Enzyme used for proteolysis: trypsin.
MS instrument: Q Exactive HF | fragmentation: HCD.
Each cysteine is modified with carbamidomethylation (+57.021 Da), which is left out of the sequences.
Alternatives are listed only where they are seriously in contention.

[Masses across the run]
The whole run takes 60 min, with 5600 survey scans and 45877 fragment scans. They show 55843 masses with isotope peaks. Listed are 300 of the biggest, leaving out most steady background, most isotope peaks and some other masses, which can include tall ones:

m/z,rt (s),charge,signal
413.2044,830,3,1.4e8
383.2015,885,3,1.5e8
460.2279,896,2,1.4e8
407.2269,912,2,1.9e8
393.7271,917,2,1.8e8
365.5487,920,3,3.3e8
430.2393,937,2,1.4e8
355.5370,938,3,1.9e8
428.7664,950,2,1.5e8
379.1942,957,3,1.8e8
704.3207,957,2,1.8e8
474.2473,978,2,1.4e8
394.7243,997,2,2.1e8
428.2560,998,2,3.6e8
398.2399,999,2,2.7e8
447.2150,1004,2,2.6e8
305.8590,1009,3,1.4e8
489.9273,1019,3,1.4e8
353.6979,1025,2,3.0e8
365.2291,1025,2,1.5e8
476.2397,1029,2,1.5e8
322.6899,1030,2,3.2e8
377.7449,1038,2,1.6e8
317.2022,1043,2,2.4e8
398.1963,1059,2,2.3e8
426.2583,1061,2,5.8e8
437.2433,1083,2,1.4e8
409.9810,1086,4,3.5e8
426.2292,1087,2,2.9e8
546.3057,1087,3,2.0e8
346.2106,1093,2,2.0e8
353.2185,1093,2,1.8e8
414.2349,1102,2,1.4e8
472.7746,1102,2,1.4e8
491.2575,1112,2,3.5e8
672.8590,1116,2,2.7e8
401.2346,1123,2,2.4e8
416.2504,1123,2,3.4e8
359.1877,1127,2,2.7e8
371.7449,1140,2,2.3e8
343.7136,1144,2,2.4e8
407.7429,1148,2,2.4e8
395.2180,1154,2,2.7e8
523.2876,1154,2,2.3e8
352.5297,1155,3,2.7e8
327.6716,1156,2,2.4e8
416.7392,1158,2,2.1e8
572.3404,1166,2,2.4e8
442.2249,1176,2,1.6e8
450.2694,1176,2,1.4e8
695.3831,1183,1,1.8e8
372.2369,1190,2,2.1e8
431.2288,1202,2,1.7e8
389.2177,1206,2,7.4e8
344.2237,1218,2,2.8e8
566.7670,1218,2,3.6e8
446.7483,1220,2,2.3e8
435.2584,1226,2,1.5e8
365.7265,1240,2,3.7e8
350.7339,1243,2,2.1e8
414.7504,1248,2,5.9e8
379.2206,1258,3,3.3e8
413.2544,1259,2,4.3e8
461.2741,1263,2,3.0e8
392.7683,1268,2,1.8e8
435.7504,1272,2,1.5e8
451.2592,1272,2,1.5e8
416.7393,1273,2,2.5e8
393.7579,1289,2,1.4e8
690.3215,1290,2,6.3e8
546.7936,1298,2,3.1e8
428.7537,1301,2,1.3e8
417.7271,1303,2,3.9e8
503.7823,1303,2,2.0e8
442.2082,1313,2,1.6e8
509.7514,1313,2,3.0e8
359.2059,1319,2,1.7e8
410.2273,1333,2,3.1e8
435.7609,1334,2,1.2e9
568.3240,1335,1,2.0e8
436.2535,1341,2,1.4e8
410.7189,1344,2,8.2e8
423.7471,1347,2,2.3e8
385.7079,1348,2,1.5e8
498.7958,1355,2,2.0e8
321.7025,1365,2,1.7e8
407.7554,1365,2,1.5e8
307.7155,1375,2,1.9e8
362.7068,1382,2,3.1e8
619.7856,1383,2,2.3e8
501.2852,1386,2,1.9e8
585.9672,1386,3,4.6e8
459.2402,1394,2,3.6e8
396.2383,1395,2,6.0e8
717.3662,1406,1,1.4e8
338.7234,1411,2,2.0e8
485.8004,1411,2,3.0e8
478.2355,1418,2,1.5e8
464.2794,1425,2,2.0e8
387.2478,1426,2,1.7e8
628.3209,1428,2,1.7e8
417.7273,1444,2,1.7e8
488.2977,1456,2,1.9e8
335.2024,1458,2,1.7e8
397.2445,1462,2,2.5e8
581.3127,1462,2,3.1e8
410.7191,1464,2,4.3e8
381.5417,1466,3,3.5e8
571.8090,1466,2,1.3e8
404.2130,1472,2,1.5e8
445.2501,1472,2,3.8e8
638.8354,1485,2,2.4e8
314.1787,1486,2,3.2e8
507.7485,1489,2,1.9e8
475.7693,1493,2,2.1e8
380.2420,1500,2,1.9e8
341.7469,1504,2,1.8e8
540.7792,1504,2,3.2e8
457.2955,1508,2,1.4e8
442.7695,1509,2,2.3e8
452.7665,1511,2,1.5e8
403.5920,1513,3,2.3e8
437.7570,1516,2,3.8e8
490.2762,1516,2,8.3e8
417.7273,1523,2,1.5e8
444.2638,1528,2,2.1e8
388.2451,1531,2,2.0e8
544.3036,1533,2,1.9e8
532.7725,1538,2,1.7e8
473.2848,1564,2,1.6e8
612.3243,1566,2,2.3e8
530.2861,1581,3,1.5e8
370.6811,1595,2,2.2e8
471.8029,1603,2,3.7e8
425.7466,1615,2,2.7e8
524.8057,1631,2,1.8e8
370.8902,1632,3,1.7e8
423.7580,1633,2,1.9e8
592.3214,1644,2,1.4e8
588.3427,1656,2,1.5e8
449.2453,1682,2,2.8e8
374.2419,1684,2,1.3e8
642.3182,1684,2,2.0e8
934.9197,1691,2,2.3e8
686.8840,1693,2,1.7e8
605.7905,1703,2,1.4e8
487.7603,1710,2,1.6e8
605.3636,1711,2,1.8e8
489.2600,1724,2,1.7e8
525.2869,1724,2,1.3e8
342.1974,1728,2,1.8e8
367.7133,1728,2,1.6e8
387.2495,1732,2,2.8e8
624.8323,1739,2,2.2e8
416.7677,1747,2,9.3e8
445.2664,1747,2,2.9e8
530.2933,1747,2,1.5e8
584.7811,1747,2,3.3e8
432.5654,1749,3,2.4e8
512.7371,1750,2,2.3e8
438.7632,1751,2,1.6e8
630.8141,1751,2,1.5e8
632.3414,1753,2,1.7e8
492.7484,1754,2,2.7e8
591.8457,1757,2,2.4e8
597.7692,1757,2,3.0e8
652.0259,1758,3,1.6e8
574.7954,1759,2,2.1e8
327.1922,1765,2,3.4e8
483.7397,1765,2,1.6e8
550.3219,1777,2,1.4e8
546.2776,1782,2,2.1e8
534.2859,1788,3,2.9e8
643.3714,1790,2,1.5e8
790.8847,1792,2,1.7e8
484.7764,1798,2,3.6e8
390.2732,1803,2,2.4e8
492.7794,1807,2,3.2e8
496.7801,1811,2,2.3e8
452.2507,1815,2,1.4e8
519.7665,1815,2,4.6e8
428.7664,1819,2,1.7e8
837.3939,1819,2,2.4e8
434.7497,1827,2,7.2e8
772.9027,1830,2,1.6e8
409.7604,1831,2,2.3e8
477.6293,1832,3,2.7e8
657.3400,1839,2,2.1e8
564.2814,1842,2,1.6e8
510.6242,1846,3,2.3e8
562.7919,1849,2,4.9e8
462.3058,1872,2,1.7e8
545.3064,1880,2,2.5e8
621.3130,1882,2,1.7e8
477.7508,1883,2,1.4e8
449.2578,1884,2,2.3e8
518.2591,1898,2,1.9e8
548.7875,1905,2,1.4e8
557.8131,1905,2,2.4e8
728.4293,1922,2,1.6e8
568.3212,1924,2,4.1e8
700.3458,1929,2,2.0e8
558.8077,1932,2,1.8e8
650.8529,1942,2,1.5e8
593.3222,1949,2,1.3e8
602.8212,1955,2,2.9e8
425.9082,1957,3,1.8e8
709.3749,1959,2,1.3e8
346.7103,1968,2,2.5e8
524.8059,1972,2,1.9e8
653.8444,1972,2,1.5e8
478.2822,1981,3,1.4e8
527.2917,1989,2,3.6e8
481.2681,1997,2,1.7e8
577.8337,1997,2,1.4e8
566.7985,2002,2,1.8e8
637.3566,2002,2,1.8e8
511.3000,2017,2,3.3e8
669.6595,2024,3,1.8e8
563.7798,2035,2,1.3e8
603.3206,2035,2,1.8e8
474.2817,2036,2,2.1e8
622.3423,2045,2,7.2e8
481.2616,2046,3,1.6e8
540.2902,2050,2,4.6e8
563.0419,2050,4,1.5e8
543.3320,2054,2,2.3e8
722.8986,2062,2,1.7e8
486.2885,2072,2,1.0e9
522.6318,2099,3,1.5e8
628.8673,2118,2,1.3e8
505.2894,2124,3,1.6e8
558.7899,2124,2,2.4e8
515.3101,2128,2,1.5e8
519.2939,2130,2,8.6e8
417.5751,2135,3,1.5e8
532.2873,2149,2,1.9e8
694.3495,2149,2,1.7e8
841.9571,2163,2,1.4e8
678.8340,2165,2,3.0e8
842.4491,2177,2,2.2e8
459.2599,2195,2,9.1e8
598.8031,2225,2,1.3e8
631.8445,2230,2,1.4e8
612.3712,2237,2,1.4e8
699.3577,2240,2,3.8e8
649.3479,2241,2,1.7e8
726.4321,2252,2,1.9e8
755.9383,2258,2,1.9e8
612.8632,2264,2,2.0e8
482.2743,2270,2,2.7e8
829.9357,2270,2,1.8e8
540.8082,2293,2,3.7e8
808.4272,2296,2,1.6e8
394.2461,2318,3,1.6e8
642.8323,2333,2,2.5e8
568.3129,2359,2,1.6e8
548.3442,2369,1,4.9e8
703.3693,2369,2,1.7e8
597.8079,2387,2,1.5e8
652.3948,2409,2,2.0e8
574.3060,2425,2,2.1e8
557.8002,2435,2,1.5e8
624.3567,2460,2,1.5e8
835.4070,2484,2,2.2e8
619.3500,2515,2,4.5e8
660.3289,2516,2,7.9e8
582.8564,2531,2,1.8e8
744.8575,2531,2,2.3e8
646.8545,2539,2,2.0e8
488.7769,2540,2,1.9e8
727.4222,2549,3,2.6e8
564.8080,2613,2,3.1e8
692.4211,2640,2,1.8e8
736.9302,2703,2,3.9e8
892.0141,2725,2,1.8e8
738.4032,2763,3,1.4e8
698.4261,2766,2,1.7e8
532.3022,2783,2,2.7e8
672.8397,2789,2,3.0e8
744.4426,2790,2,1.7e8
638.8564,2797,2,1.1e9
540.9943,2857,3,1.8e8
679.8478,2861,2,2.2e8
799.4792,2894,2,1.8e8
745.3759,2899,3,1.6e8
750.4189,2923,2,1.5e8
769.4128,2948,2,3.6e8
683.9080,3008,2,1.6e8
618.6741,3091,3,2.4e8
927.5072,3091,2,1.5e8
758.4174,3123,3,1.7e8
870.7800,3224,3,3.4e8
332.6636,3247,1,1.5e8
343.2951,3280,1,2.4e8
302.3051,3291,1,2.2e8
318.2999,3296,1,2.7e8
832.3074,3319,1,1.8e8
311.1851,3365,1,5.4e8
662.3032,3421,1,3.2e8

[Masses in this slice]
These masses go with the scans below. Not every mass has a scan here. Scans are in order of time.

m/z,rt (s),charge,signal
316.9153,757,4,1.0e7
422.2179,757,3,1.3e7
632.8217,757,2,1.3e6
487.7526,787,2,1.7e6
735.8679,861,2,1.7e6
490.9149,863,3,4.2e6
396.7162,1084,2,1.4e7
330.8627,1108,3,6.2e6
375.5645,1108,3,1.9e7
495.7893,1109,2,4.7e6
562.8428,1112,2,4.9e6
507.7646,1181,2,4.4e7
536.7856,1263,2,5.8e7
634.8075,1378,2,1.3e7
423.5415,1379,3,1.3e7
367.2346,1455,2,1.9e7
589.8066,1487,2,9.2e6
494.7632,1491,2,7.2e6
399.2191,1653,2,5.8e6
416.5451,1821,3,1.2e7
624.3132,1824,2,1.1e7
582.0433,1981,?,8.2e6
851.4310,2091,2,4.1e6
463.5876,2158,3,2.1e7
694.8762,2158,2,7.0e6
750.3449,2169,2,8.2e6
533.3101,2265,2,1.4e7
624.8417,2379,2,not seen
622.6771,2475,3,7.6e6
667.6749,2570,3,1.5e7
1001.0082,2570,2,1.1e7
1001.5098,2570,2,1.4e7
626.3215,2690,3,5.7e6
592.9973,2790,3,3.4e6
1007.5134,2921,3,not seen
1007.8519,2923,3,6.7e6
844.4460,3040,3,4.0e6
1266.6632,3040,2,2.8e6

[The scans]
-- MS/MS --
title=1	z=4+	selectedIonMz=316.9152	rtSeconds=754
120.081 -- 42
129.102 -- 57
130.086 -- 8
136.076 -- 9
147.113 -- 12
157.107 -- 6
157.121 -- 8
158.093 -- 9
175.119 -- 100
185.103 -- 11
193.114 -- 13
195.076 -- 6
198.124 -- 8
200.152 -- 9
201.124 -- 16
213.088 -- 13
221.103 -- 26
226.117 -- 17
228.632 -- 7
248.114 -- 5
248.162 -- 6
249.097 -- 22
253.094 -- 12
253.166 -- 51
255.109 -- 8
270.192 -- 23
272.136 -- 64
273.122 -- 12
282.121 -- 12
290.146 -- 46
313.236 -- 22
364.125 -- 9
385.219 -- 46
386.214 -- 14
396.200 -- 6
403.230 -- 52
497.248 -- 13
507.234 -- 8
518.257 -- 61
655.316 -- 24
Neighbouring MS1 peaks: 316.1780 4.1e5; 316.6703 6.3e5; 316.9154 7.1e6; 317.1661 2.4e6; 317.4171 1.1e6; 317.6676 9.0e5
Marked peaks: 175.119 y1 | 290.146 y2 | 403.230 y3 | 518.257 y4 | 655.316 y5 | 270.192 b2 | 385.219 b3 | 193.114 b3^2 | 157.107 y1-H2O | 158.093 y1-NH3 | 272.136 y2-H2O | 273.122 y2-NH3 | 253.166 b2-NH3 | 198.124 internal-PQ-CO | 213.088 internal-DP | 226.117 internal-PQ | 253.094 internal-HD | 497.248 internal-RDPQ
Top candidate: LRDPQHDLDR (confident, 99%)

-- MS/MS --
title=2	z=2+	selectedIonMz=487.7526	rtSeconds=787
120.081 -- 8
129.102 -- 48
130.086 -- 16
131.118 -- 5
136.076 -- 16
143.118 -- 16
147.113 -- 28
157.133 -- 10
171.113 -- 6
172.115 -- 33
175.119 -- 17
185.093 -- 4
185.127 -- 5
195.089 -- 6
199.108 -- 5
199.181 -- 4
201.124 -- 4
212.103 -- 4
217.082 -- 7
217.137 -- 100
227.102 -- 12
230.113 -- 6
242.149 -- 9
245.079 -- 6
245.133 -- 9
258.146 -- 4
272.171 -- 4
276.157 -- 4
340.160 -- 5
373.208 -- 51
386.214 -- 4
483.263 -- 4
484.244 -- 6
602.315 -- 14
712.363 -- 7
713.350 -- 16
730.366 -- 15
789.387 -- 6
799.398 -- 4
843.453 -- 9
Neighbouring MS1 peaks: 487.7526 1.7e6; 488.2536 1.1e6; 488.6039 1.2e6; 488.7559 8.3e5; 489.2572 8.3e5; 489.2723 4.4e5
Marked peaks: 147.113 y1 | 276.157 y2 | 373.208 y3 | 602.315 y5 | 730.366 y6 | 843.453 y7 | 245.133 b2 | 129.102 y1-H2O | 130.086 y1-NH3 | 258.146 y2-H2O | 483.263 y4-H2O | 484.244 y4-NH3 | 712.363 y6-H2O | 713.350 y6-NH3 | 217.137 a2 | 199.108 internal-PE-CO | 212.103 internal-QT-H2O | 227.102 internal-PE | 230.113 internal-QT | 242.149 internal-LQ
Top candidate: MLQTQPEK (confident, 99%)

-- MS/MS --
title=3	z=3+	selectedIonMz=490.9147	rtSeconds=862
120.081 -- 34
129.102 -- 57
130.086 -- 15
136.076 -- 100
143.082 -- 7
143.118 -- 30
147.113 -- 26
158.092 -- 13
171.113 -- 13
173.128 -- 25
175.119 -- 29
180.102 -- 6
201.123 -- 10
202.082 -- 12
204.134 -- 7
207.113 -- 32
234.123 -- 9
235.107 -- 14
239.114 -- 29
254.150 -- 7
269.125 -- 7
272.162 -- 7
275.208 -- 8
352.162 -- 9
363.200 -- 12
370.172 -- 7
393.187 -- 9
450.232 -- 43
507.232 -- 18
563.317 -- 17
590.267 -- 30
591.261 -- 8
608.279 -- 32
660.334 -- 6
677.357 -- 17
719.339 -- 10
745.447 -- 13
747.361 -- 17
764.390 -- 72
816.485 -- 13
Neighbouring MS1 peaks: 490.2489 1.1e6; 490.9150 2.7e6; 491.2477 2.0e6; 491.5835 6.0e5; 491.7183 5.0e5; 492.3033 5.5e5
Marked peaks: 175.119 y1 | 363.200 y3 | 450.232 y4 | 563.317 y5 | 677.357 y6 | 764.390 y7 | 239.114 b2 | 393.187 b4 | 507.232 b5 | 608.279 b6 | 158.092 y1-NH3 | 660.334 y6-NH3 | 747.361 y7-NH3 | 590.267 b6-H2O | 173.128 internal-TV-CO | 201.123 internal-TV | 202.082 internal-SN | 269.125 internal-PGN | 370.172 internal-TPGN
Top candidate: HTPGNTVSNLSSTR (confident, 99%)

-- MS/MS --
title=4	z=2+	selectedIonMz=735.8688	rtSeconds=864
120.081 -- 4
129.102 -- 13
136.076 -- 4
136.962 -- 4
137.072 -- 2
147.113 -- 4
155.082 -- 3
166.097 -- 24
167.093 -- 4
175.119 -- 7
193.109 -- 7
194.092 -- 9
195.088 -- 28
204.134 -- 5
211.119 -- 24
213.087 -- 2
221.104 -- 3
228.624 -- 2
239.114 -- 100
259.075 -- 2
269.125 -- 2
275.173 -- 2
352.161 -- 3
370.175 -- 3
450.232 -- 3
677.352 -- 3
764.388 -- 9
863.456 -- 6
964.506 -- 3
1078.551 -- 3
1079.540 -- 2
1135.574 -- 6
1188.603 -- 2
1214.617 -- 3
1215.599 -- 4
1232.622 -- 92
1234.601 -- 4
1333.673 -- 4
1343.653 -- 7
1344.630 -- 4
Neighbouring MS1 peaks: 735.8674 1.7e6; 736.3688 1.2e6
The same neutral mass as scan 3, in a different charge state and at about the same time. The peaks in common include scan 3's b2, y1, y4, y6 and y7.
Marked peaks: 175.119 y1 | 450.232 y4 | 677.352 y6 | 764.388 y7 | 863.456 y8 | 964.506 y9 | 1078.551 y10 | 1135.574 y11 | 1232.622 y12 | 1333.673 y13 | 239.114 b2 | 1214.617 y12-H2O | 1215.599 y12-NH3 | 221.104 b2-H2O | 211.119 a2 | 155.082 internal-PG | 269.125 internal-PGN | 370.175 internal-TPGN
Top candidate: HTPGNTVSNLSSTR (confident, 99%)

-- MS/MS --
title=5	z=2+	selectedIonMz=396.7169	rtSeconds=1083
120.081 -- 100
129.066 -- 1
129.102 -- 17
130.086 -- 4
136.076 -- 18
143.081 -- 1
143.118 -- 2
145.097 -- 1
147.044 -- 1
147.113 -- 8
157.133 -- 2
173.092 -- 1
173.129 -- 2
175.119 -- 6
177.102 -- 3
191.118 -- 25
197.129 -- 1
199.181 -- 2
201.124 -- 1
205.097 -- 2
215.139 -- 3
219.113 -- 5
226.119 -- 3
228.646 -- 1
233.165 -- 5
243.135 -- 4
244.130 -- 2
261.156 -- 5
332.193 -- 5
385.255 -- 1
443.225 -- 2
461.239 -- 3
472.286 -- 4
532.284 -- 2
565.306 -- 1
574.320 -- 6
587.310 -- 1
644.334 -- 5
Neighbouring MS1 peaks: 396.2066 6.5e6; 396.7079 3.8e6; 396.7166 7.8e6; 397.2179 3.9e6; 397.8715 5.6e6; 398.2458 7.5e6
Marked peaks: 147.113 y1 | 261.156 y2 | 574.320 y5 | 219.113 b2 | 332.193 b3 | 461.239 b4 | 129.102 y1-H2O | 130.086 y1-NH3 | 244.130 y2-NH3 | 443.225 b4-H2O | 191.118 a2 | 215.139 internal-LE-CO | 243.135 internal-LE | 120.081 imm F
Top candidate: AFLEANK (confident, 99%)

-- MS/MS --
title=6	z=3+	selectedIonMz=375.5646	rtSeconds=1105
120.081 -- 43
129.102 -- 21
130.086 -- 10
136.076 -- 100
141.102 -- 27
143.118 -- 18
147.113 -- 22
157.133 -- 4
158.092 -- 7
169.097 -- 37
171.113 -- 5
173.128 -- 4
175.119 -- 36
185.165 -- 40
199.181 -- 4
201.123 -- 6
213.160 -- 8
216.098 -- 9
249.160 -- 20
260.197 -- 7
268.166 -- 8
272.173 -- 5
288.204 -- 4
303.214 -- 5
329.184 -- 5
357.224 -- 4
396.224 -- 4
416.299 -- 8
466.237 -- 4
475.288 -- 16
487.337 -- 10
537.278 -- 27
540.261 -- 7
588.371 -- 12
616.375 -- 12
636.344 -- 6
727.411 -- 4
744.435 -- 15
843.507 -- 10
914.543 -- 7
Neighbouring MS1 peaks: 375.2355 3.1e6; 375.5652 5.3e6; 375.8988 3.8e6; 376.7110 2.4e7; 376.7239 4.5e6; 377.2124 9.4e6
Marked peaks: 147.113 y1 | 303.214 y2 | 416.299 y3 | 487.337 y4 | 616.375 y5 | 744.435 y6 | 843.507 y7 | 914.543 y8 | 129.102 y1-H2O | 130.086 y1-NH3 | 727.411 y6-NH3
Top candidate: IPAVQEAIRK (confident, 99%)

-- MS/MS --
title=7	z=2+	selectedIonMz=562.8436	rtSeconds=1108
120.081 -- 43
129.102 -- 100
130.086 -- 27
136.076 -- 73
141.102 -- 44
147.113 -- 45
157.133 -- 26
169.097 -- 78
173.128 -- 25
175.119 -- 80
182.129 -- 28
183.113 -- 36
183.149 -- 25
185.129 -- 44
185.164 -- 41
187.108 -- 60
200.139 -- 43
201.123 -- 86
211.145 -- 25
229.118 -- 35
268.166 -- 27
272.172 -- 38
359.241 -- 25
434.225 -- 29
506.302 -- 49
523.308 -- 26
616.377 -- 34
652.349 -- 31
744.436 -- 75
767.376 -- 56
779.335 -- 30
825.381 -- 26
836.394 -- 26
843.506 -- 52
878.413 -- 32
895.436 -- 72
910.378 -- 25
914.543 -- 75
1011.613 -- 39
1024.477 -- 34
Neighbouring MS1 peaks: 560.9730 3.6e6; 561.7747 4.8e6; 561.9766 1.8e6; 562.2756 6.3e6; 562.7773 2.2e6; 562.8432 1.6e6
Same neutral mass as scan 6, at another charge and at about the same time. Recurring here: scan 6's y1, y5, y6, y7 and y8.
Marked peaks: 147.113 y1 | 616.377 y5 | 744.436 y6 | 843.506 y7 | 914.543 y8 | 506.302 y9^2 | 211.145 b2 | 129.102 y1-H2O | 130.086 y1-NH3 | 183.149 a2 | 268.166 internal-PAV
Top candidate: IPAVQEAIRK (confident, 99%)

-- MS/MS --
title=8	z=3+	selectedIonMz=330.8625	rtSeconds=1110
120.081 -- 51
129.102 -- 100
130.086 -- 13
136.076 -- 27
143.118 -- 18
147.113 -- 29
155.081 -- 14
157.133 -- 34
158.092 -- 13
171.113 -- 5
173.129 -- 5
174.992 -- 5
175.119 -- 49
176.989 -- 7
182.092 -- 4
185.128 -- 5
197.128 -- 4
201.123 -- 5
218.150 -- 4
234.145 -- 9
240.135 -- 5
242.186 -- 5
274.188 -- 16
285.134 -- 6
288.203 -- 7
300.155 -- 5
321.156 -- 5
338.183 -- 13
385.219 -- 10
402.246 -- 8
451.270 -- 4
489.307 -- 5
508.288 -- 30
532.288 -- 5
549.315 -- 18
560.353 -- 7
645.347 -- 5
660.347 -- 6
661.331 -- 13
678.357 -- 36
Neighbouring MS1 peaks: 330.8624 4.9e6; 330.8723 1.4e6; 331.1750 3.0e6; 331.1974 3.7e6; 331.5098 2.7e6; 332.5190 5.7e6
Marked peaks: 175.119 y1 | 274.188 y2 | 402.246 y3 | 549.315 y4 | 678.357 y5 | 185.128 b2 | 158.092 y1-NH3 | 385.219 y3-NH3 | 532.288 y4-NH3 | 660.347 y5-H2O | 661.331 y5-NH3 | 451.270 y7-H2O^2 | 157.133 a2 | 242.186 internal-LK | 120.081 imm F
Top candidate: ALKEFQVR (confident, 99%)

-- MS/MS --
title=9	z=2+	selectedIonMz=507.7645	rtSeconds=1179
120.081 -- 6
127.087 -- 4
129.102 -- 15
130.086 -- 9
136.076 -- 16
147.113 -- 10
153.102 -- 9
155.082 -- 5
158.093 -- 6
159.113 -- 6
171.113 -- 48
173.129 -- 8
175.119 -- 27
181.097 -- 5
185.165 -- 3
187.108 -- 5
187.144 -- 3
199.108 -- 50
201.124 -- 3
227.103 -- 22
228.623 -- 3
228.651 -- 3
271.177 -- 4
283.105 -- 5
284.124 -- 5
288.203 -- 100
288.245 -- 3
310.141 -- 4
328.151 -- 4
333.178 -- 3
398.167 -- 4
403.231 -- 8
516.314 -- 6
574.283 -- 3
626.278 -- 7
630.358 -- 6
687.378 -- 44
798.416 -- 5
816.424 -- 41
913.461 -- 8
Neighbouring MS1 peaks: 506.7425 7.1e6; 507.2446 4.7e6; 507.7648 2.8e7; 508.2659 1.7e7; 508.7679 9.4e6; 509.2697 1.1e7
Marked peaks: 175.119 y1 | 288.203 y2 | 403.231 y3 | 516.314 y4 | 630.358 y5 | 687.378 y6 | 816.424 y7 | 199.108 b2 | 328.151 b3 | 158.093 y1-NH3 | 271.177 y2-NH3 | 798.416 y7-H2O | 181.097 b2-H2O | 310.141 b3-H2O | 171.113 a2 | 227.103 internal-PE | 284.124 internal-PEG | 398.167 internal-PEGN | 626.278 internal-PEGNLD
Top candidate: TPEGNLDLR (confident, 99%)

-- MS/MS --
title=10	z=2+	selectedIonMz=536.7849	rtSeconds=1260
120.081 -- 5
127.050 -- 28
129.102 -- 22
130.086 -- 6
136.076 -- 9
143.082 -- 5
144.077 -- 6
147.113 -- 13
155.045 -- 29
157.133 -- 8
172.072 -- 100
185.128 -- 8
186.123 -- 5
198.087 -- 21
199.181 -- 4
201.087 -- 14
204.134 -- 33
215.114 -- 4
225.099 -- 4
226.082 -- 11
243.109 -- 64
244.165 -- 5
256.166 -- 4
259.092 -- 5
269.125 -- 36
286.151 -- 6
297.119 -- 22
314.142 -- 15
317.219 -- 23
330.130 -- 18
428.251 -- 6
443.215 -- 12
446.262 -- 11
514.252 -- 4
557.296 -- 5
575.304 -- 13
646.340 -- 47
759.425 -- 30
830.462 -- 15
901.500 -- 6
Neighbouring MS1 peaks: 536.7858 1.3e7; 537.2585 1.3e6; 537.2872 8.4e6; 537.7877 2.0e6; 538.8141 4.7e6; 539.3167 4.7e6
Marked peaks: 147.113 y1 | 204.134 y2 | 317.219 y3 | 446.262 y4 | 575.304 y5 | 646.340 y6 | 759.425 y7 | 830.462 y8 | 901.500 y9 | 172.072 b2 | 243.109 b3 | 314.142 b4 | 129.102 y1-H2O | 130.086 y1-NH3 | 186.123 y2-H2O | 428.251 y4-H2O | 557.296 y5-H2O | 155.045 b2-NH3 | 225.099 b3-H2O | 226.082 b3-NH3 | 297.119 b4-NH3 | 144.077 a2 | 215.114 a3 | 286.151 a4 | 143.082 internal-AA | 157.133 internal-AI-CO | 185.128 internal-AI | 201.087 internal-AE | 256.166 internal-AAI | 259.092 internal-EE | 330.130 internal-AEE | 443.215 internal-IAEE
Top candidate: GNAAIAEELGK (leaning, 75%)

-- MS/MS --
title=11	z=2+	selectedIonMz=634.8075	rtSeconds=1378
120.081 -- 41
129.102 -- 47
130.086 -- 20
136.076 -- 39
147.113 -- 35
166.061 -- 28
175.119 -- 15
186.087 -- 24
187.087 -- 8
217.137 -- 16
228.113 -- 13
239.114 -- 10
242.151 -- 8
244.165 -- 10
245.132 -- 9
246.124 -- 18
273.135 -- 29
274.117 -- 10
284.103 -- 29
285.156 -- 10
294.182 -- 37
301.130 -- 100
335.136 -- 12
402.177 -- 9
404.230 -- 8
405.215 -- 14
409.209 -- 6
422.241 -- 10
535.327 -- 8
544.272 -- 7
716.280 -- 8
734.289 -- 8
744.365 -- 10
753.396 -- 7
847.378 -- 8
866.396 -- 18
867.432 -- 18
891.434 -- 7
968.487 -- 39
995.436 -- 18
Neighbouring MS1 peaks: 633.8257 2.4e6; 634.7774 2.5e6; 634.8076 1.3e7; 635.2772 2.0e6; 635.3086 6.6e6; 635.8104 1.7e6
Marked peaks: 147.113 y1 | 294.182 y2 | 422.241 y3 | 535.327 y4 | 753.396 y6 | 867.432 y7 | 968.487 y8 | 301.130 b2 | 402.177 b3 | 734.289 b6 | 847.378 b7 | 129.102 y1-H2O | 130.086 y1-NH3 | 404.230 y3-H2O | 405.215 y3-NH3 | 544.272 y9-H2O^2 | 716.280 b6-H2O | 273.135 a2 | 217.137 internal-ML-CO | 239.114 internal-HT | 242.151 internal-LQ | 245.132 internal-ML | 120.081 imm F | 136.076 imm Y
Top candidate: YHTNSMLQFK (confident, 99%)

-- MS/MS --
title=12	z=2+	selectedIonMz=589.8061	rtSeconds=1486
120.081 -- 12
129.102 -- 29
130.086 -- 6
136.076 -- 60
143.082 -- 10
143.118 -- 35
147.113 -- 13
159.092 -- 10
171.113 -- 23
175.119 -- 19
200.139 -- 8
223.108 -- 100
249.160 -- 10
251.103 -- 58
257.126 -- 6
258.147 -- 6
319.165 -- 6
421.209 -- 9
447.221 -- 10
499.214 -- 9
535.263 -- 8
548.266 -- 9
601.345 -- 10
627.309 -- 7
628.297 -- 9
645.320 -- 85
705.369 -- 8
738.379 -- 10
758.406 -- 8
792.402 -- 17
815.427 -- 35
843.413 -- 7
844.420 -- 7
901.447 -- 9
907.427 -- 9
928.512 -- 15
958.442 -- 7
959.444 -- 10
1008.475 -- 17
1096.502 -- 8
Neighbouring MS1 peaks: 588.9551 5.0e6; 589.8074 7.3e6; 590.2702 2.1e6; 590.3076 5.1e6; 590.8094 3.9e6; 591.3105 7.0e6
Marked peaks: 147.113 y1 | 447.221 y4 | 548.266 y5 | 645.320 y6 | 758.406 y7 | 815.427 y8 | 928.512 y9 | 251.103 b2 | 421.209 b4 | 129.102 y1-H2O | 130.086 y1-NH3 | 258.147 y2-H2O | 627.309 y6-H2O | 628.297 y6-NH3 | 223.108 a2 | 143.118 internal-IG-CO | 171.113 internal-IG | 499.214 internal-PTGNE | 136.076 imm Y
Top candidate: SYIGLPTGNEK (confident, 99%)

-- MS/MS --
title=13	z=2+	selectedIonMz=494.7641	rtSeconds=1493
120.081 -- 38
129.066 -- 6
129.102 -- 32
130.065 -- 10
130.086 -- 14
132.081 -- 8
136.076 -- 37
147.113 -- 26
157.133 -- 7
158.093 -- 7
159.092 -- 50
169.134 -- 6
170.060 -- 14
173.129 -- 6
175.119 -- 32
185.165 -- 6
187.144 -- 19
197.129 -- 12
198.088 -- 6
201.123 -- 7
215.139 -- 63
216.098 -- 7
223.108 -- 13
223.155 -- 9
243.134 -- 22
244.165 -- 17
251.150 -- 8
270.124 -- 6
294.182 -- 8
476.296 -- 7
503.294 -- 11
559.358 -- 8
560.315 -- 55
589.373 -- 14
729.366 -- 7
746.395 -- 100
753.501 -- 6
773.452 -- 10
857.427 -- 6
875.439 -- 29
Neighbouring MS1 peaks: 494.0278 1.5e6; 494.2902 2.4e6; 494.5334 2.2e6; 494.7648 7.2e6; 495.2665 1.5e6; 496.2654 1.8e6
Marked peaks: 175.119 y1 | 503.294 y4 | 560.315 y5 | 746.395 y6 | 875.439 y7 | 243.134 b2 | 158.093 y1-NH3 | 729.366 y6-NH3 | 857.427 y7-H2O | 215.139 a2 | 198.088 internal-SQ-H2O | 216.098 internal-SQ | 159.092 imm W
Top candidate: IEWGSQIR (confident, 99%)

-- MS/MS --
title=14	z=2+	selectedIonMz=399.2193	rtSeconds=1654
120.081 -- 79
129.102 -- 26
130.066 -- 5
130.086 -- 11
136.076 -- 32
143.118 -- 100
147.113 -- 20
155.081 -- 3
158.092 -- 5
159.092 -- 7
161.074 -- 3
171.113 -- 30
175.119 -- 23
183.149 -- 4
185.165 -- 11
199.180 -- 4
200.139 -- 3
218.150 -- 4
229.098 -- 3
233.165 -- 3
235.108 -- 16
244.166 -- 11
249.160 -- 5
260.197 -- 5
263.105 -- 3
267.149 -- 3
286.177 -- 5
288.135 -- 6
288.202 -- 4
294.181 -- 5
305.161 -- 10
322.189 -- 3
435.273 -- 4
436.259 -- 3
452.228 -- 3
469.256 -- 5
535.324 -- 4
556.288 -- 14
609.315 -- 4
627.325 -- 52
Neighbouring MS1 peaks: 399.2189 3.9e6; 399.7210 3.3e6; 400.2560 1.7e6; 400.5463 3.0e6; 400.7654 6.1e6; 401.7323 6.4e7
Marked peaks: 175.119 y1 | 322.189 y2 | 469.256 y3 | 556.288 y4 | 627.325 y5 | 171.113 b2 | 158.092 y1-NH3 | 305.161 y2-NH3 | 452.228 y3-NH3 | 609.315 y5-H2O | 143.118 a2 | 235.108 internal-SF | 120.081 imm F
Top candidate: AVASFFR (confident, 99%)

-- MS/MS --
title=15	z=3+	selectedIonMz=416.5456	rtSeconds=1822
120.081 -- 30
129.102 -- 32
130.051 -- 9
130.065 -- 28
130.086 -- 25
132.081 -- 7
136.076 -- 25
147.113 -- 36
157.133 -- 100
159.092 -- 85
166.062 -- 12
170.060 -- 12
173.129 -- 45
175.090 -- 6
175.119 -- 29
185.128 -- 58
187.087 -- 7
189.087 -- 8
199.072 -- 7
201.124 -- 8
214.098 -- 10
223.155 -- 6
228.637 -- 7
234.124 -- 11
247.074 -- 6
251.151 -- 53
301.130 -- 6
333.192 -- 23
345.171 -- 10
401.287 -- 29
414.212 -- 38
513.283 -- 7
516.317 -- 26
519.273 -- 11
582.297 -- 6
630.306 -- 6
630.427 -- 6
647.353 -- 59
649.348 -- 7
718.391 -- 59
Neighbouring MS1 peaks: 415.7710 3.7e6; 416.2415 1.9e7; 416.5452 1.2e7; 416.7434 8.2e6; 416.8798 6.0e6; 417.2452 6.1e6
Marked peaks: 147.113 y1 | 333.192 y2 | 519.273 y3 | 251.151 b2 | 414.212 b3 | 513.283 b4 | 129.102 y1-H2O | 130.086 y1-NH3 | 630.306 y4-H2O | 223.155 a2 | 136.076 imm Y | 159.092 imm W
Top candidate: LHYVSEWWK (confident, 99%)
Probable second peptide in the scan: IAMDLLR, charge 2, m/z 416.24; its peaks: 175.119 y1 | 185.128 b2 | 401.287 y3 | 516.317 y4 | 647.353 y5 | 718.391 y6

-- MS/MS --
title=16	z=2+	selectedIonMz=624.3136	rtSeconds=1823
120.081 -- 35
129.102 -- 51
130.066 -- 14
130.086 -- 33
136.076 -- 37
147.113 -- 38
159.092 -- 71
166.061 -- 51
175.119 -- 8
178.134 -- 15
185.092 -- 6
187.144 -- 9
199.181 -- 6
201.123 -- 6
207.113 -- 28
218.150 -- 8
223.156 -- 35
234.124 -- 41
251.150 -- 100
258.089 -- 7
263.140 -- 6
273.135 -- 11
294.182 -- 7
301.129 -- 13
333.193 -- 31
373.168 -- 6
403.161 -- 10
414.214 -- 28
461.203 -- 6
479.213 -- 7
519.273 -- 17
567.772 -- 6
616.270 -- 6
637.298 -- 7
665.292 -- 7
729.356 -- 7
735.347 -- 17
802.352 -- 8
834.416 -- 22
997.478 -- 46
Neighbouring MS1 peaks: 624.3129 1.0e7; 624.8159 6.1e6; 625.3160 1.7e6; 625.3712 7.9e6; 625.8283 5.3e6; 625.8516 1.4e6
The same neutral mass as scan 15, in a different charge state and at about the same time. Recurring here: that scan's b2, b3, y1, y2 and y3.
Marked peaks: 147.113 y1 | 333.193 y2 | 519.273 y3 | 735.347 y5 | 834.416 y6 | 997.478 y7 | 567.772 y8^2 | 251.150 b2 | 414.214 b3 | 729.356 b6 | 129.102 y1-H2O | 130.086 y1-NH3 | 223.156 a2 | 263.140 internal-YV | 273.135 internal-HY-CO | 301.129 internal-HY | 373.168 internal-WW | 403.161 internal-SEW | 479.213 internal-YVSE | 136.076 imm Y | 159.092 imm W
Top candidate: LHYVSEWWK (confident, 99%)

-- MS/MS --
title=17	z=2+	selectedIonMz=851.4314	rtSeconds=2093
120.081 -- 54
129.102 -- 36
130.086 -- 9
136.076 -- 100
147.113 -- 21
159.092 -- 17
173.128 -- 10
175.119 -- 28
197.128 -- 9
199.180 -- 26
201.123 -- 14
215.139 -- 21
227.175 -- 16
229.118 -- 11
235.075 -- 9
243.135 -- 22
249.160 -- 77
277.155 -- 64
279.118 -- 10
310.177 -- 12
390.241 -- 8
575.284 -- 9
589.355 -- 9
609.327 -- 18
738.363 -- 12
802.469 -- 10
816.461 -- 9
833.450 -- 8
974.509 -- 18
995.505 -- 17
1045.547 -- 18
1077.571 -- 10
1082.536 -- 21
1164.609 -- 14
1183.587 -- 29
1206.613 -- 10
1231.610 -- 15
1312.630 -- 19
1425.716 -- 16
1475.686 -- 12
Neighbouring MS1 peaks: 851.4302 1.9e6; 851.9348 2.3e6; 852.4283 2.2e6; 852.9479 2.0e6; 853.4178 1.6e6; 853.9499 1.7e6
Marked peaks: 147.113 y1 | 310.177 y2 | 609.327 y5 | 738.363 y6 | 995.505 y9 | 1082.536 y10 | 1183.587 y11 | 1312.630 y12 | 1425.716 y13 | 277.155 b2 | 390.241 b3 | 129.102 y1-H2O | 130.086 y1-NH3 | 833.450 y7-H2O | 249.160 a2 | 173.128 internal-SL-CO | 199.180 internal-LL-CO | 201.123 internal-SL | 215.139 internal-LE-CO | 227.175 internal-LL | 243.135 internal-LE | 136.076 imm Y
Top candidate: YLLETSGSLEGLEYK (confident, 99%)

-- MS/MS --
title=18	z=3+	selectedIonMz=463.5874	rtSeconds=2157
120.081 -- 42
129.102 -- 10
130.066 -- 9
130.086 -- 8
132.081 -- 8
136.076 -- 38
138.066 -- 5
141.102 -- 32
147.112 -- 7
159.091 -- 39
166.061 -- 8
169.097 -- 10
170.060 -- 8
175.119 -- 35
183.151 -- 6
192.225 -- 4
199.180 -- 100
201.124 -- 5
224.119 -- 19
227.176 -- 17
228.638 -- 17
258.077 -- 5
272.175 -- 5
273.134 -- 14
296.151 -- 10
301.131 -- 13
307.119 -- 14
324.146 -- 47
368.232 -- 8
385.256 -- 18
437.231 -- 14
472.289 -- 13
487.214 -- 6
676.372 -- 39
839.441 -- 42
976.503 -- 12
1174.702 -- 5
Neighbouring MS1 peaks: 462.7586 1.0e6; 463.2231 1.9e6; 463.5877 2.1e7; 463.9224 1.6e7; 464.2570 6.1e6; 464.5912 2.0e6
Marked peaks: 175.119 y1 | 385.256 y3 | 472.289 y4 | 676.372 y6 | 839.441 y7 | 976.503 y8 | 227.176 b2 | 368.232 y3-NH3 | 199.180 a2 | 273.134 internal-HY-CO | 296.151 internal-WH-CO | 301.131 internal-HY | 324.146 internal-WH | 437.231 internal-LWH | 120.081 imm F | 136.076 imm Y | 159.091 imm W
Top candidate: LLWHYGFSPLR (confident, 99%)

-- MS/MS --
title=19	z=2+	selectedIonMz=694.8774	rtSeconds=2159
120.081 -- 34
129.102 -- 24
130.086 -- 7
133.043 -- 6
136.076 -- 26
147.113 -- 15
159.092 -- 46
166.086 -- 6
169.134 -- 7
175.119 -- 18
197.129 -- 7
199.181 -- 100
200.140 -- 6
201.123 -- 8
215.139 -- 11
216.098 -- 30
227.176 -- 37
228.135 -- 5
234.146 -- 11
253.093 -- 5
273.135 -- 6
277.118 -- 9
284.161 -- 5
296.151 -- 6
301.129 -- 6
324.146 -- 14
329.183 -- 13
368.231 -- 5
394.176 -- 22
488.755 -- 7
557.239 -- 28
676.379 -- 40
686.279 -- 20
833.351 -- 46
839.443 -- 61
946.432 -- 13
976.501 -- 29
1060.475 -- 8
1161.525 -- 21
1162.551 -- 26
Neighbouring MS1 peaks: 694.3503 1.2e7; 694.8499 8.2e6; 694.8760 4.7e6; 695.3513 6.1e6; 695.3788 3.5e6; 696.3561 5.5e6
Same neutral mass as scan 18, at another charge and at about the same time. The peaks in common include that scan's b2, y1, y6, y7 and y8.
Marked peaks: 175.119 y1 | 676.379 y6 | 839.443 y7 | 976.501 y8 | 488.755 y8^2 | 227.176 b2 | 368.231 y3-NH3 | 199.181 a2 | 273.135 internal-HY-CO | 296.151 internal-WH-CO | 301.129 internal-HY | 324.146 internal-WH | 120.081 imm F | 136.076 imm Y | 159.092 imm W
Top candidate: LLWHYGFSPLR (confident, 99%)

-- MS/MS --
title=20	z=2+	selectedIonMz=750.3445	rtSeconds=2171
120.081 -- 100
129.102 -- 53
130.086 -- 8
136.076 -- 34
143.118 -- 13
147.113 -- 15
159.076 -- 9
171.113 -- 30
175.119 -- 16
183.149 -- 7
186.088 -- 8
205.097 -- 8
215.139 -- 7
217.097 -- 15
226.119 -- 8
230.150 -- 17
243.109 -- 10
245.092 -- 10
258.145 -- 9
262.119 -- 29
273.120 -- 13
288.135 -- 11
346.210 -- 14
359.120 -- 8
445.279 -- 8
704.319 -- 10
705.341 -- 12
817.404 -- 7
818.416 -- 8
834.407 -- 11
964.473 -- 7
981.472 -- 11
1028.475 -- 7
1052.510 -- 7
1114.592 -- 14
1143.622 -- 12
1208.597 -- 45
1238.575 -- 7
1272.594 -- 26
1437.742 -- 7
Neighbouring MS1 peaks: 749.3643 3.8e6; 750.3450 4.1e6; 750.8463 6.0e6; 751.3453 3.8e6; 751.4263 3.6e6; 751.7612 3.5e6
Marked peaks: 147.113 y1 | 346.210 y3 | 445.279 y4 | 834.407 y7 | 981.472 y8 | 1052.510 y9 | 1238.575 y11 | 262.119 b2 | 129.102 y1-H2O | 130.086 y1-NH3 | 258.145 y2-NH3 | 245.092 b2-NH3 | 120.081 imm F
Top candidate: FNADAFEEMVAQK (confident, 99%)

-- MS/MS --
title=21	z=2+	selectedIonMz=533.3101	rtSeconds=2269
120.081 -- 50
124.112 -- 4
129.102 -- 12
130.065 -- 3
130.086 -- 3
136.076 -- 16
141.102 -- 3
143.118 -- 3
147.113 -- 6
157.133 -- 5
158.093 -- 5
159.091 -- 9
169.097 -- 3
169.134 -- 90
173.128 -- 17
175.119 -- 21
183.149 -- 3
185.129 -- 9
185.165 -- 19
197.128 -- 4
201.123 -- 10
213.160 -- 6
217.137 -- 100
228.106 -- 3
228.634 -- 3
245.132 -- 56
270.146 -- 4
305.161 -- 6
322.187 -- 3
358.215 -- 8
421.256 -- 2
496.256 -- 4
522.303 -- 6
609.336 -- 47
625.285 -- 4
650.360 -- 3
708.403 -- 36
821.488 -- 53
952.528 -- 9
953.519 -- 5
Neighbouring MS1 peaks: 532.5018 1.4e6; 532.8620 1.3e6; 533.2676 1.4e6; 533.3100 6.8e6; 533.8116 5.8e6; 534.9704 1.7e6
Marked peaks: 175.119 y1 | 322.187 y2 | 421.256 y3 | 522.303 y4 | 609.336 y5 | 708.403 y6 | 821.488 y7 | 952.528 y8 | 245.132 b2 | 358.215 b3 | 158.093 y1-NH3 | 305.161 y2-NH3 | 217.137 a2 | 173.128 internal-TV-CO | 185.165 internal-LV-CO | 201.123 internal-TV | 213.160 internal-LV | 120.081 imm F
Top candidate: LMLVSTVFR (confident, 99%)

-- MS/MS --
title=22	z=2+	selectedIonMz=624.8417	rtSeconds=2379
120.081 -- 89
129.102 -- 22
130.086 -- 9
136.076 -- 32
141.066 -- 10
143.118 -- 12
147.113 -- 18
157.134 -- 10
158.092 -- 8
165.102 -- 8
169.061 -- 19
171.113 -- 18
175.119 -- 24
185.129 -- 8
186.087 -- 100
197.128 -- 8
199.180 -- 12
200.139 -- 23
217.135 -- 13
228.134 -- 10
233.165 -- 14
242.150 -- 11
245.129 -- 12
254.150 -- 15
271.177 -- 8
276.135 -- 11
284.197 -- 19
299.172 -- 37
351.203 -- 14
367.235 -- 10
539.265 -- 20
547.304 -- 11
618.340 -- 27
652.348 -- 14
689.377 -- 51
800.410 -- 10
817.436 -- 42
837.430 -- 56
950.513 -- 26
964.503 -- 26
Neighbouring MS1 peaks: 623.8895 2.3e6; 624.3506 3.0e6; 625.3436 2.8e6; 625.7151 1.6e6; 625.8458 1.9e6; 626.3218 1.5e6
Marked peaks: 147.113 y1 | 351.203 y3 | 539.265 y5 | 652.348 y6 | 837.430 y8 | 950.513 y9 | 186.087 b2 | 299.172 b3 | 129.102 y1-H2O | 130.086 y1-NH3 | 169.061 b2-NH3 | 158.092 a2 | 271.177 a3 | 143.118 internal-LG-CO | 171.113 internal-LG | 200.139 internal-NL-CO | 228.134 internal-NL | 242.150 internal-QL | 284.197 internal-LLG | 120.081 imm F
Top candidate: ANLLGQLGMGFK (confident, 99%)

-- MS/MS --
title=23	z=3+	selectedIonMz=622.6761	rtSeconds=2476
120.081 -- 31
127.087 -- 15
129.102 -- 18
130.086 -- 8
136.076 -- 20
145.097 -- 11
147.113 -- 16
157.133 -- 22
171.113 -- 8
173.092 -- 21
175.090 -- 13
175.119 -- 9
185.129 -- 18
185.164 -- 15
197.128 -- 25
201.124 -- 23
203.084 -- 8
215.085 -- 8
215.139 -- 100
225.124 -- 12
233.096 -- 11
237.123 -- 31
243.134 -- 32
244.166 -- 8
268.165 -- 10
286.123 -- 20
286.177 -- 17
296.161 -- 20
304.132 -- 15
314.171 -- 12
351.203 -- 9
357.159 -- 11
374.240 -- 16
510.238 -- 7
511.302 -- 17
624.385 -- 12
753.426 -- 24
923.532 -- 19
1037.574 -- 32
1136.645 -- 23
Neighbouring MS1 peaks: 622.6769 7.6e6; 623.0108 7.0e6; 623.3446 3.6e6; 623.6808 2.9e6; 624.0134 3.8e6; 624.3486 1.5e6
Marked peaks: 147.113 y1 | 374.240 y4 | 511.302 y5 | 624.385 y6 | 753.426 y7 | 923.532 y9 | 1037.574 y10 | 1136.645 y11 | 243.134 b2 | 314.171 b3 | 129.102 y1-H2O | 130.086 y1-NH3 | 225.124 b2-H2O | 296.161 b3-H2O | 215.139 a2 | 286.177 a3 | 145.097 internal-TA-CO | 157.133 internal-LA-CO | 171.113 internal-GI | 173.092 internal-TA | 175.090 internal-AM-CO | 185.129 internal-LA | 203.084 internal-AM | 215.085 internal-MT-H2O | 233.096 internal-MT | 286.123 internal-AMT-H2O | 304.132 internal-AMT
Top candidate: ELAMTAIVNGIELHGGLK (confident, 99%)

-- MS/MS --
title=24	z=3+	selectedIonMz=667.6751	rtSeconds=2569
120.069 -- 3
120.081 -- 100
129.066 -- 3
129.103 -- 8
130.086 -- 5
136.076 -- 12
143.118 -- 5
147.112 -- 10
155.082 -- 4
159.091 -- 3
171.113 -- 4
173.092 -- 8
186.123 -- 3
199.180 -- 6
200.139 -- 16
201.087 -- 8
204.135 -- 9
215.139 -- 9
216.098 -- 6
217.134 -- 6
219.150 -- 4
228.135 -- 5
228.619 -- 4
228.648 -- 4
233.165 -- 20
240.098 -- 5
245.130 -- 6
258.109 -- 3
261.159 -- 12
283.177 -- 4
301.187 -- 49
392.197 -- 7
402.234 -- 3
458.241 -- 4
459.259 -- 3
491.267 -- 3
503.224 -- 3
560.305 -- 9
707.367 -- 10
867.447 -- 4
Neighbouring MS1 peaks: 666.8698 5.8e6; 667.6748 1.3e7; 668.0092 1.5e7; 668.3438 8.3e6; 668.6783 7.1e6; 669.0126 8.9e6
Marked peaks: 147.112 y1 | 204.135 y2 | 301.187 y3 | 402.234 y4 | 459.259 y5 | 560.305 y6 | 707.367 y7 | 261.159 b2 | 867.447 b7 | 129.103 y1-H2O | 130.086 y1-NH3 | 186.123 y2-H2O | 283.177 y3-H2O | 458.241 b4-H2O | 233.165 a2 | 143.118 internal-VA-CO | 155.082 internal-PG | 171.113 internal-VA | 173.092 internal-AE-CO | 201.087 internal-AE | 216.098 internal-SQ | 217.134 internal-PF-CO | 240.098 internal-EQ-H2O | 245.130 internal-PF | 258.109 internal-EQ | 392.197 internal-PFF | 491.267 internal-PFFV | 120.081 imm F
Top candidate: FLSQPFFVAEQFTGTPGK (confident, 99%)

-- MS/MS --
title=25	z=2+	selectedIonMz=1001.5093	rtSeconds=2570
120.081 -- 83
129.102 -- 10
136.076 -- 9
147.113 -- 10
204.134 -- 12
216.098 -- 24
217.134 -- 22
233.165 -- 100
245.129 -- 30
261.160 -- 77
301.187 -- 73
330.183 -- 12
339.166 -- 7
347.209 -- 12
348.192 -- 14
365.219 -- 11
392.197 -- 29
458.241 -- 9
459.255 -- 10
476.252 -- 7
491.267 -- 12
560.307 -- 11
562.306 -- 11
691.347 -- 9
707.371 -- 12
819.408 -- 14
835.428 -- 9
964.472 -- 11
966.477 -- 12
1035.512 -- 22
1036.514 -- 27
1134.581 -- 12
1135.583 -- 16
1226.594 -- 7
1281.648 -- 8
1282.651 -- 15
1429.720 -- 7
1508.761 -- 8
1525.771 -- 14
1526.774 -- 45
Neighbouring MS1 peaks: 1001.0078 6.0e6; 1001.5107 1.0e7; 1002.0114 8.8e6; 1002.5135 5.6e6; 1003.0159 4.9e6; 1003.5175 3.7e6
Marked peaks: 147.113 y1 | 204.134 y2 | 301.187 y3 | 459.255 y5 | 560.307 y6 | 707.371 y7 | 835.428 y8 | 964.472 y9 | 1035.512 y10 | 1134.581 y11 | 1281.648 y12 | 1525.771 y14 | 261.160 b2 | 348.192 b3 | 476.252 b4 | 129.102 y1-H2O | 330.183 b3-H2O | 458.241 b4-H2O | 233.165 a2 | 216.098 internal-SQ | 217.134 internal-PF-CO | 245.129 internal-PF | 392.197 internal-PFF | 491.267 internal-PFFV | 562.306 internal-PFFVA | 691.347 internal-PFFVAE | 120.081 imm F | 1036.514 y10 13C | 1135.583 y11 13C | 1282.651 y12 13C | 1526.774 y14 13C
Top candidate: FLSQPFFVAEQFTGTPGK at M+1 (confident, 99%)

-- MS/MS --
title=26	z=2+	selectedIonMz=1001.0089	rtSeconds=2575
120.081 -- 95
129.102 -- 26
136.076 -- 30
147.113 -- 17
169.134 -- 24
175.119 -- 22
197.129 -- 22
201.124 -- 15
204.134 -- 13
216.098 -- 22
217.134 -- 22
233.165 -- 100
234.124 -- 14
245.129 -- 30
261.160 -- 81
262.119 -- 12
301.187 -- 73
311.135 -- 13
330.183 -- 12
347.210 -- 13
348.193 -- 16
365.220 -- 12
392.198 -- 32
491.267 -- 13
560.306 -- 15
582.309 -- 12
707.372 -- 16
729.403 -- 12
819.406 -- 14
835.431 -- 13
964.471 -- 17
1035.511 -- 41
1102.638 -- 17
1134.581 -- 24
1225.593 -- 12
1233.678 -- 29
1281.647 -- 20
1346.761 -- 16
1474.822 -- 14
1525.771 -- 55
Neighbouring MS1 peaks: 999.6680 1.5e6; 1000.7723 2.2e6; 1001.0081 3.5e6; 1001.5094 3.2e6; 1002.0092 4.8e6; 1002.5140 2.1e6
Same neutral mass as scan 24, at another charge and at about the same time. Shared peaks include that scan's b2, y1, y2, y3, y6 and y7.
Marked peaks: 147.113 y1 | 204.134 y2 | 301.187 y3 | 560.306 y6 | 707.372 y7 | 835.431 y8 | 964.471 y9 | 1035.511 y10 | 1134.581 y11 | 1281.647 y12 | 1525.771 y14 | 261.160 b2 | 348.193 b3 | 129.102 y1-H2O | 330.183 b3-H2O | 233.165 a2 | 201.124 internal-LS | 216.098 internal-SQ | 217.134 internal-PF-CO | 245.129 internal-PF | 392.198 internal-PFF | 491.267 internal-PFFV | 120.081 imm F
Top candidate: FLSQPFFVAEQFTGTPGK (confident, 99%)

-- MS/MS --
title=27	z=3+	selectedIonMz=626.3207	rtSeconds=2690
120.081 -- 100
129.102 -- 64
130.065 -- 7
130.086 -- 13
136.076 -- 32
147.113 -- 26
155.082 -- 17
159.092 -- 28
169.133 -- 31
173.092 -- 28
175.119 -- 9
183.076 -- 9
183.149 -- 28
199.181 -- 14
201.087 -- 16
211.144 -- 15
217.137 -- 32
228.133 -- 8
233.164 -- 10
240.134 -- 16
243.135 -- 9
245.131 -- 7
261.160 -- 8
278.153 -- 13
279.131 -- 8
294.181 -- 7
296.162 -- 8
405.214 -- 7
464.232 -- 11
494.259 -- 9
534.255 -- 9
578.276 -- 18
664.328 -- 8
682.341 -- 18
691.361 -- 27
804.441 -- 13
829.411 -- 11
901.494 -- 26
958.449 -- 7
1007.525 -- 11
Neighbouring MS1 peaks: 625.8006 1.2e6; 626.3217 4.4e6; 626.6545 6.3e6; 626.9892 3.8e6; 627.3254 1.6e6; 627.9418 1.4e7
Marked peaks: 147.113 y1 | 278.153 y2 | 464.232 y3 | 578.276 y4 | 691.361 y5 | 804.441 y6 | 901.494 y7 | 201.087 b2 | 129.102 y1-H2O | 130.086 y1-NH3 | 183.076 b2-H2O | 296.162 b3-H2O | 682.341 b6-H2O | 829.411 b7-H2O | 958.449 b8-H2O | 173.092 a2 | 183.149 internal-PL-CO | 211.144 internal-PL | 228.133 internal-LN | 243.135 internal-LE | 405.214 internal-KEF | 534.255 internal-EKEF | 120.081 imm F | 159.092 imm W
Top candidate: EALEKEFEPLLNWMK (confident, 99%)

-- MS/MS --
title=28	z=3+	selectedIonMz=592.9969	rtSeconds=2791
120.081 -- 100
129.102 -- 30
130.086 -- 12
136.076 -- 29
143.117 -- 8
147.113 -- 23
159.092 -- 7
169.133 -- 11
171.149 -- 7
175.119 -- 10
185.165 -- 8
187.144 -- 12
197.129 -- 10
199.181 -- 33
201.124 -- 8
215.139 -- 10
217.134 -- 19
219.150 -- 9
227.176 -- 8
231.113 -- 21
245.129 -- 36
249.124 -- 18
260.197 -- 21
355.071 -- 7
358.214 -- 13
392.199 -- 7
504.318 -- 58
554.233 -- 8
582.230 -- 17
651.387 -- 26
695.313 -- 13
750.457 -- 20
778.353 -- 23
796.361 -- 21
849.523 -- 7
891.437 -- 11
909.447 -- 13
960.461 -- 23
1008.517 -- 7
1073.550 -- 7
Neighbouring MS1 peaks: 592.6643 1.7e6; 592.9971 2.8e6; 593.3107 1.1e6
Marked peaks: 147.113 y1 | 260.197 y2 | 504.318 y4 | 651.387 y5 | 750.457 y6 | 849.523 y7 | 129.102 y1-H2O | 130.086 y1-NH3 | 582.230 b5-H2O | 695.313 b6-H2O | 796.361 b7-H2O | 909.447 b8-H2O | 1008.517 b9-H2O | 249.124 a2 | 187.144 internal-LT-CO | 197.129 internal-LT-H2O | 215.139 internal-LT | 217.134 internal-FP-CO | 245.129 internal-FP | 358.214 internal-PFL | 392.199 internal-FPF | 120.081 imm F
Top candidate: EFEGHLTLVVFPFLK at M+1 (fairly confident, 90%)

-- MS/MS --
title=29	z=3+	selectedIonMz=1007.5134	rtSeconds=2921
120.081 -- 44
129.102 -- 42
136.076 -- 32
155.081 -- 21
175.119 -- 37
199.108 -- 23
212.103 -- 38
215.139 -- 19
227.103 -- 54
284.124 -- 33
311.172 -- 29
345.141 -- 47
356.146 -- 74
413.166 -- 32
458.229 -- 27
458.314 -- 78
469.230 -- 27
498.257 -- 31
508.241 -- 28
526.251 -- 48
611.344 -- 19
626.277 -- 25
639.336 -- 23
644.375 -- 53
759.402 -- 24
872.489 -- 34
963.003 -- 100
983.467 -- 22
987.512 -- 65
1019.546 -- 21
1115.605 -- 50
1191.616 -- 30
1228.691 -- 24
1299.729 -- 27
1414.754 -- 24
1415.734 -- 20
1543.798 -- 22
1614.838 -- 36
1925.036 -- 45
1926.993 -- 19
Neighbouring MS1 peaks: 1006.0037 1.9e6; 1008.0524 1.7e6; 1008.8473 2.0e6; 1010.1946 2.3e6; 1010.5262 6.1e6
Marked peaks: 175.119 y1 | 458.314 y4 | 644.375 y6 | 759.402 y7 | 872.489 y8 | 987.512 y9 | 1115.605 y10 | 1228.691 y11 | 1299.729 y12 | 1414.754 y13 | 1543.798 y14 | 1614.838 y15 | 963.003 y18^2 | 1019.546 y19^2 | 1191.616 y22^2 | 526.251 b5 | 639.336 b6 | 983.467 b9 | 508.241 b5-H2O | 498.257 a5 | 611.344 a6 | 155.081 internal-GP | 199.108 internal-PE-CO | 212.103 internal-PN | 215.139 internal-IT | 227.103 internal-PE | 284.124 internal-GPE | 311.172 internal-PNV | 345.141 internal-TQD | 356.146 internal-PEE | 413.166 internal-GPEE | 458.229 internal-ITQD | 469.230 internal-PEEI | 626.277 internal-PNVAED
Top candidate: LGPEEITQDIPNVAEDALKDLDADGIIR (fairly confident, 90%)

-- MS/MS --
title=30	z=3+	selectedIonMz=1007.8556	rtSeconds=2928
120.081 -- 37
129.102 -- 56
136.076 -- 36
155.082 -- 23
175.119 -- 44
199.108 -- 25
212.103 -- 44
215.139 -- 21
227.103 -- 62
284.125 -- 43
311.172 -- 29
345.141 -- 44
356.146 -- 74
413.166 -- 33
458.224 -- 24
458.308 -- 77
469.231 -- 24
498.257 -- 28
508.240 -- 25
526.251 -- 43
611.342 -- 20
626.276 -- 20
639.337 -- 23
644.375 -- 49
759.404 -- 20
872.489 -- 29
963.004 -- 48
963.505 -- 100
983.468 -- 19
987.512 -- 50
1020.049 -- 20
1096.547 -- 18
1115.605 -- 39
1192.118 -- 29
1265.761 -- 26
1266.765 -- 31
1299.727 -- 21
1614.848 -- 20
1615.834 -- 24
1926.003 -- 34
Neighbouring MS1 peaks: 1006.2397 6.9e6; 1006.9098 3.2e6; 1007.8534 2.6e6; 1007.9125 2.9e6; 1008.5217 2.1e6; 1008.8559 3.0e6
Marked peaks: 175.119 y1 | 458.308 y4 | 644.375 y6 | 759.404 y7 | 872.489 y8 | 987.512 y9 | 1115.605 y10 | 1299.727 y12 | 1614.848 y15 | 963.004 y18^2 | 526.251 b5 | 639.337 b6 | 983.468 b9 | 1096.547 b10 | 508.240 b5-H2O | 498.257 a5 | 611.342 a6 | 284.125 internal-GPE | 311.172 internal-PNV | 345.141 internal-TQD | 356.146 internal-PEE | 413.166 internal-GPEE | 458.224 internal-ITQD | 469.231 internal-PEEI | 626.276 internal-PNVAED | 963.505 y18^2 13C
Top candidate: LGPEEITQDIPNVAEDALKDLDADGIIR at M+1 (leaning, 75%); alternatively LGPEEITQDIPN(+0.98)VAEDALKDLDADGIIR (doubtful, 10%)

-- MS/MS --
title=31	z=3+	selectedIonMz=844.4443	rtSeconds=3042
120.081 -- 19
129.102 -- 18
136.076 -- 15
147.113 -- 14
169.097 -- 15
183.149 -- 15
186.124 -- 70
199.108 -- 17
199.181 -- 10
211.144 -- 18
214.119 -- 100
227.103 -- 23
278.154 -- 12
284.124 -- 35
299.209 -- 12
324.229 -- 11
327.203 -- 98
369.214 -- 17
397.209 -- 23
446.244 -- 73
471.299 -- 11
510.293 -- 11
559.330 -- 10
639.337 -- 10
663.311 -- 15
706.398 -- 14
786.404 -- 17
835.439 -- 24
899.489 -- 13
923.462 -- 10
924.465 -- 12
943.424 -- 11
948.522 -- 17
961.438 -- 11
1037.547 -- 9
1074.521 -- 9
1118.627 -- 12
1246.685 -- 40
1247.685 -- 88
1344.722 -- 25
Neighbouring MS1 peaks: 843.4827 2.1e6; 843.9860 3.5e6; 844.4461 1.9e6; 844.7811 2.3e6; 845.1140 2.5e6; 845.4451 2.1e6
Marked peaks: 147.113 y1 | 278.154 y2 | 446.244 y4 | 559.330 y5 | 706.398 y6 | 835.439 y7 | 948.522 y8 | 1118.627 y10 | 1344.722 y12 | 961.438 b10 | 1074.521 b11 | 129.102 y1-H2O | 943.424 b10-H2O | 284.124 internal-PEG | 324.229 internal-LIP | 397.209 internal-IPEG | 510.293 internal-PEGLI | 639.337 internal-PEGLIE | 120.081 imm F
Top candidate: AAQGN(+0.98)NFGTVLIPEGLIEFIPAMK (tentative, 45%); alternatively AAQGNN(+0.98)FGTVLIPEGLIEFIPAMK (tentative, 40%); alternatively AAQ(+0.98)GNNFGTVLIPEGLIEFIPAMK (doubtful, 10%)

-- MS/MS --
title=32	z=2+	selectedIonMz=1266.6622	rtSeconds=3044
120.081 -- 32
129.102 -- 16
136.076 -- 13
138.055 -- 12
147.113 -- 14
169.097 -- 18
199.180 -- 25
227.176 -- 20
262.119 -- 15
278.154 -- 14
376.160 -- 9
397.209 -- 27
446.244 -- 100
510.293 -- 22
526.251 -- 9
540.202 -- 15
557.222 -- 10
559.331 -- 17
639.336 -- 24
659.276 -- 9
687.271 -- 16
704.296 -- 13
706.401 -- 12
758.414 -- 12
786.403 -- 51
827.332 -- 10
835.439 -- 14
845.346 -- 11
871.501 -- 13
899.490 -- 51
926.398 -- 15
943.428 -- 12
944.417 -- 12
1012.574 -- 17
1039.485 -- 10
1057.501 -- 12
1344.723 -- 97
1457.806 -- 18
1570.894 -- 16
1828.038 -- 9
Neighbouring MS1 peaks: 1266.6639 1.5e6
Marked peaks: 147.113 y1 | 278.154 y2 | 446.244 y4 | 559.331 y5 | 706.401 y6 | 835.439 y7 | 1344.723 y12 | 1457.806 y13 | 1570.894 y14 | 1828.038 y17 | 704.296 b7 | 129.102 y1-H2O | 540.202 b6-NH3 | 687.271 b7-NH3 | 845.346 b9-NH3 | 943.428 b10-H2O | 944.417 b10-NH3 | 1057.501 b11-NH3 | 169.097 internal-PA | 199.180 internal-LI-CO | 227.176 internal-LI | 262.119 internal-NF | 397.209 internal-IPEG | 510.293 internal-PEGLI | 639.336 internal-PEGLIE | 120.081 imm F
Top candidate: AAQGN(+0.98)NFGTVLIPEGLIEFIPAMK at M+1 (tentative, 40%); alternatively AAQ(+0.98)GNNFGTVLIPEGLIEFIPAMK at M+1 (doubtful, 25%); alternatively AAQGNN(+0.98)FGTVLIPEGLIEFIPAMK at M+1 (doubtful, 25%)

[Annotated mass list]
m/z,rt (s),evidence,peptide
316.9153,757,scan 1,LRDPQHDLDR
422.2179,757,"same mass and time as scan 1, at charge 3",LRDPQHDLDR
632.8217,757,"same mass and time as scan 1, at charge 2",LRDPQHDLDR
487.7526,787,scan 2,MLQTQPEK
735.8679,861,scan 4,HTPGNTVSNLSSTR
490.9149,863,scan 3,HTPGNTVSNLSSTR
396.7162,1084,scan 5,AFLEANK
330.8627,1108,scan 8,ALKEFQVR
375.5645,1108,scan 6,IPAVQEAIRK
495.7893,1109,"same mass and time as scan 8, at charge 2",ALKEFQVR
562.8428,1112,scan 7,IPAVQEAIRK
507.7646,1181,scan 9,TPEGNLDLR
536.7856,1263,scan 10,GNAAIAEELGK (uncertain)
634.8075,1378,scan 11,YHTNSMLQFK
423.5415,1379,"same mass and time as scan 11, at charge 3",YHTNSMLQFK
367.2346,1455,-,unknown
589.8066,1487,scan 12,SYIGLPTGNEK
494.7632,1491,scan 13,IEWGSQIR
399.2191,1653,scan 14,AVASFFR
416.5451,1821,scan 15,LHYVSEWWK
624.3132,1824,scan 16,LHYVSEWWK
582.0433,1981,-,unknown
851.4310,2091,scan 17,YLLETSGSLEGLEYK
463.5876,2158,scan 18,LLWHYGFSPLR
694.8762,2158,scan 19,LLWHYGFSPLR
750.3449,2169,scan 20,FNADAFEEMVAQK
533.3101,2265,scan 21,LMLVSTVFR
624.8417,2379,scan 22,ANLLGQLGMGFK
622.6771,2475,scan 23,ELAMTAIVNGIELHGGLK
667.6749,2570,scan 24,FLSQPFFVAEQFTGTPGK
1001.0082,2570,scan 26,FLSQPFFVAEQFTGTPGK
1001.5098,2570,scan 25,FLSQPFFVAEQFTGTPGK at M+1
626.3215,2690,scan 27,EALEKEFEPLLNWMK
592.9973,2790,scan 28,EFEGHLTLVVFPFLK at M+1
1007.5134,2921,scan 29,LGPEEITQDIPNVAEDALKDLDADGIIR
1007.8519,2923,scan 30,LGPEEITQDIPNVAEDALKDLDADGIIR at M+1 (uncertain)
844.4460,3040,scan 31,AAQGN(+0.98)NFGTVLIPEGLIEFIPAMK (site uncertain)
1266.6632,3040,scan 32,AAQGN(+0.98)NFGTVLIPEGLIEFIPAMK at M+1 (uncertain)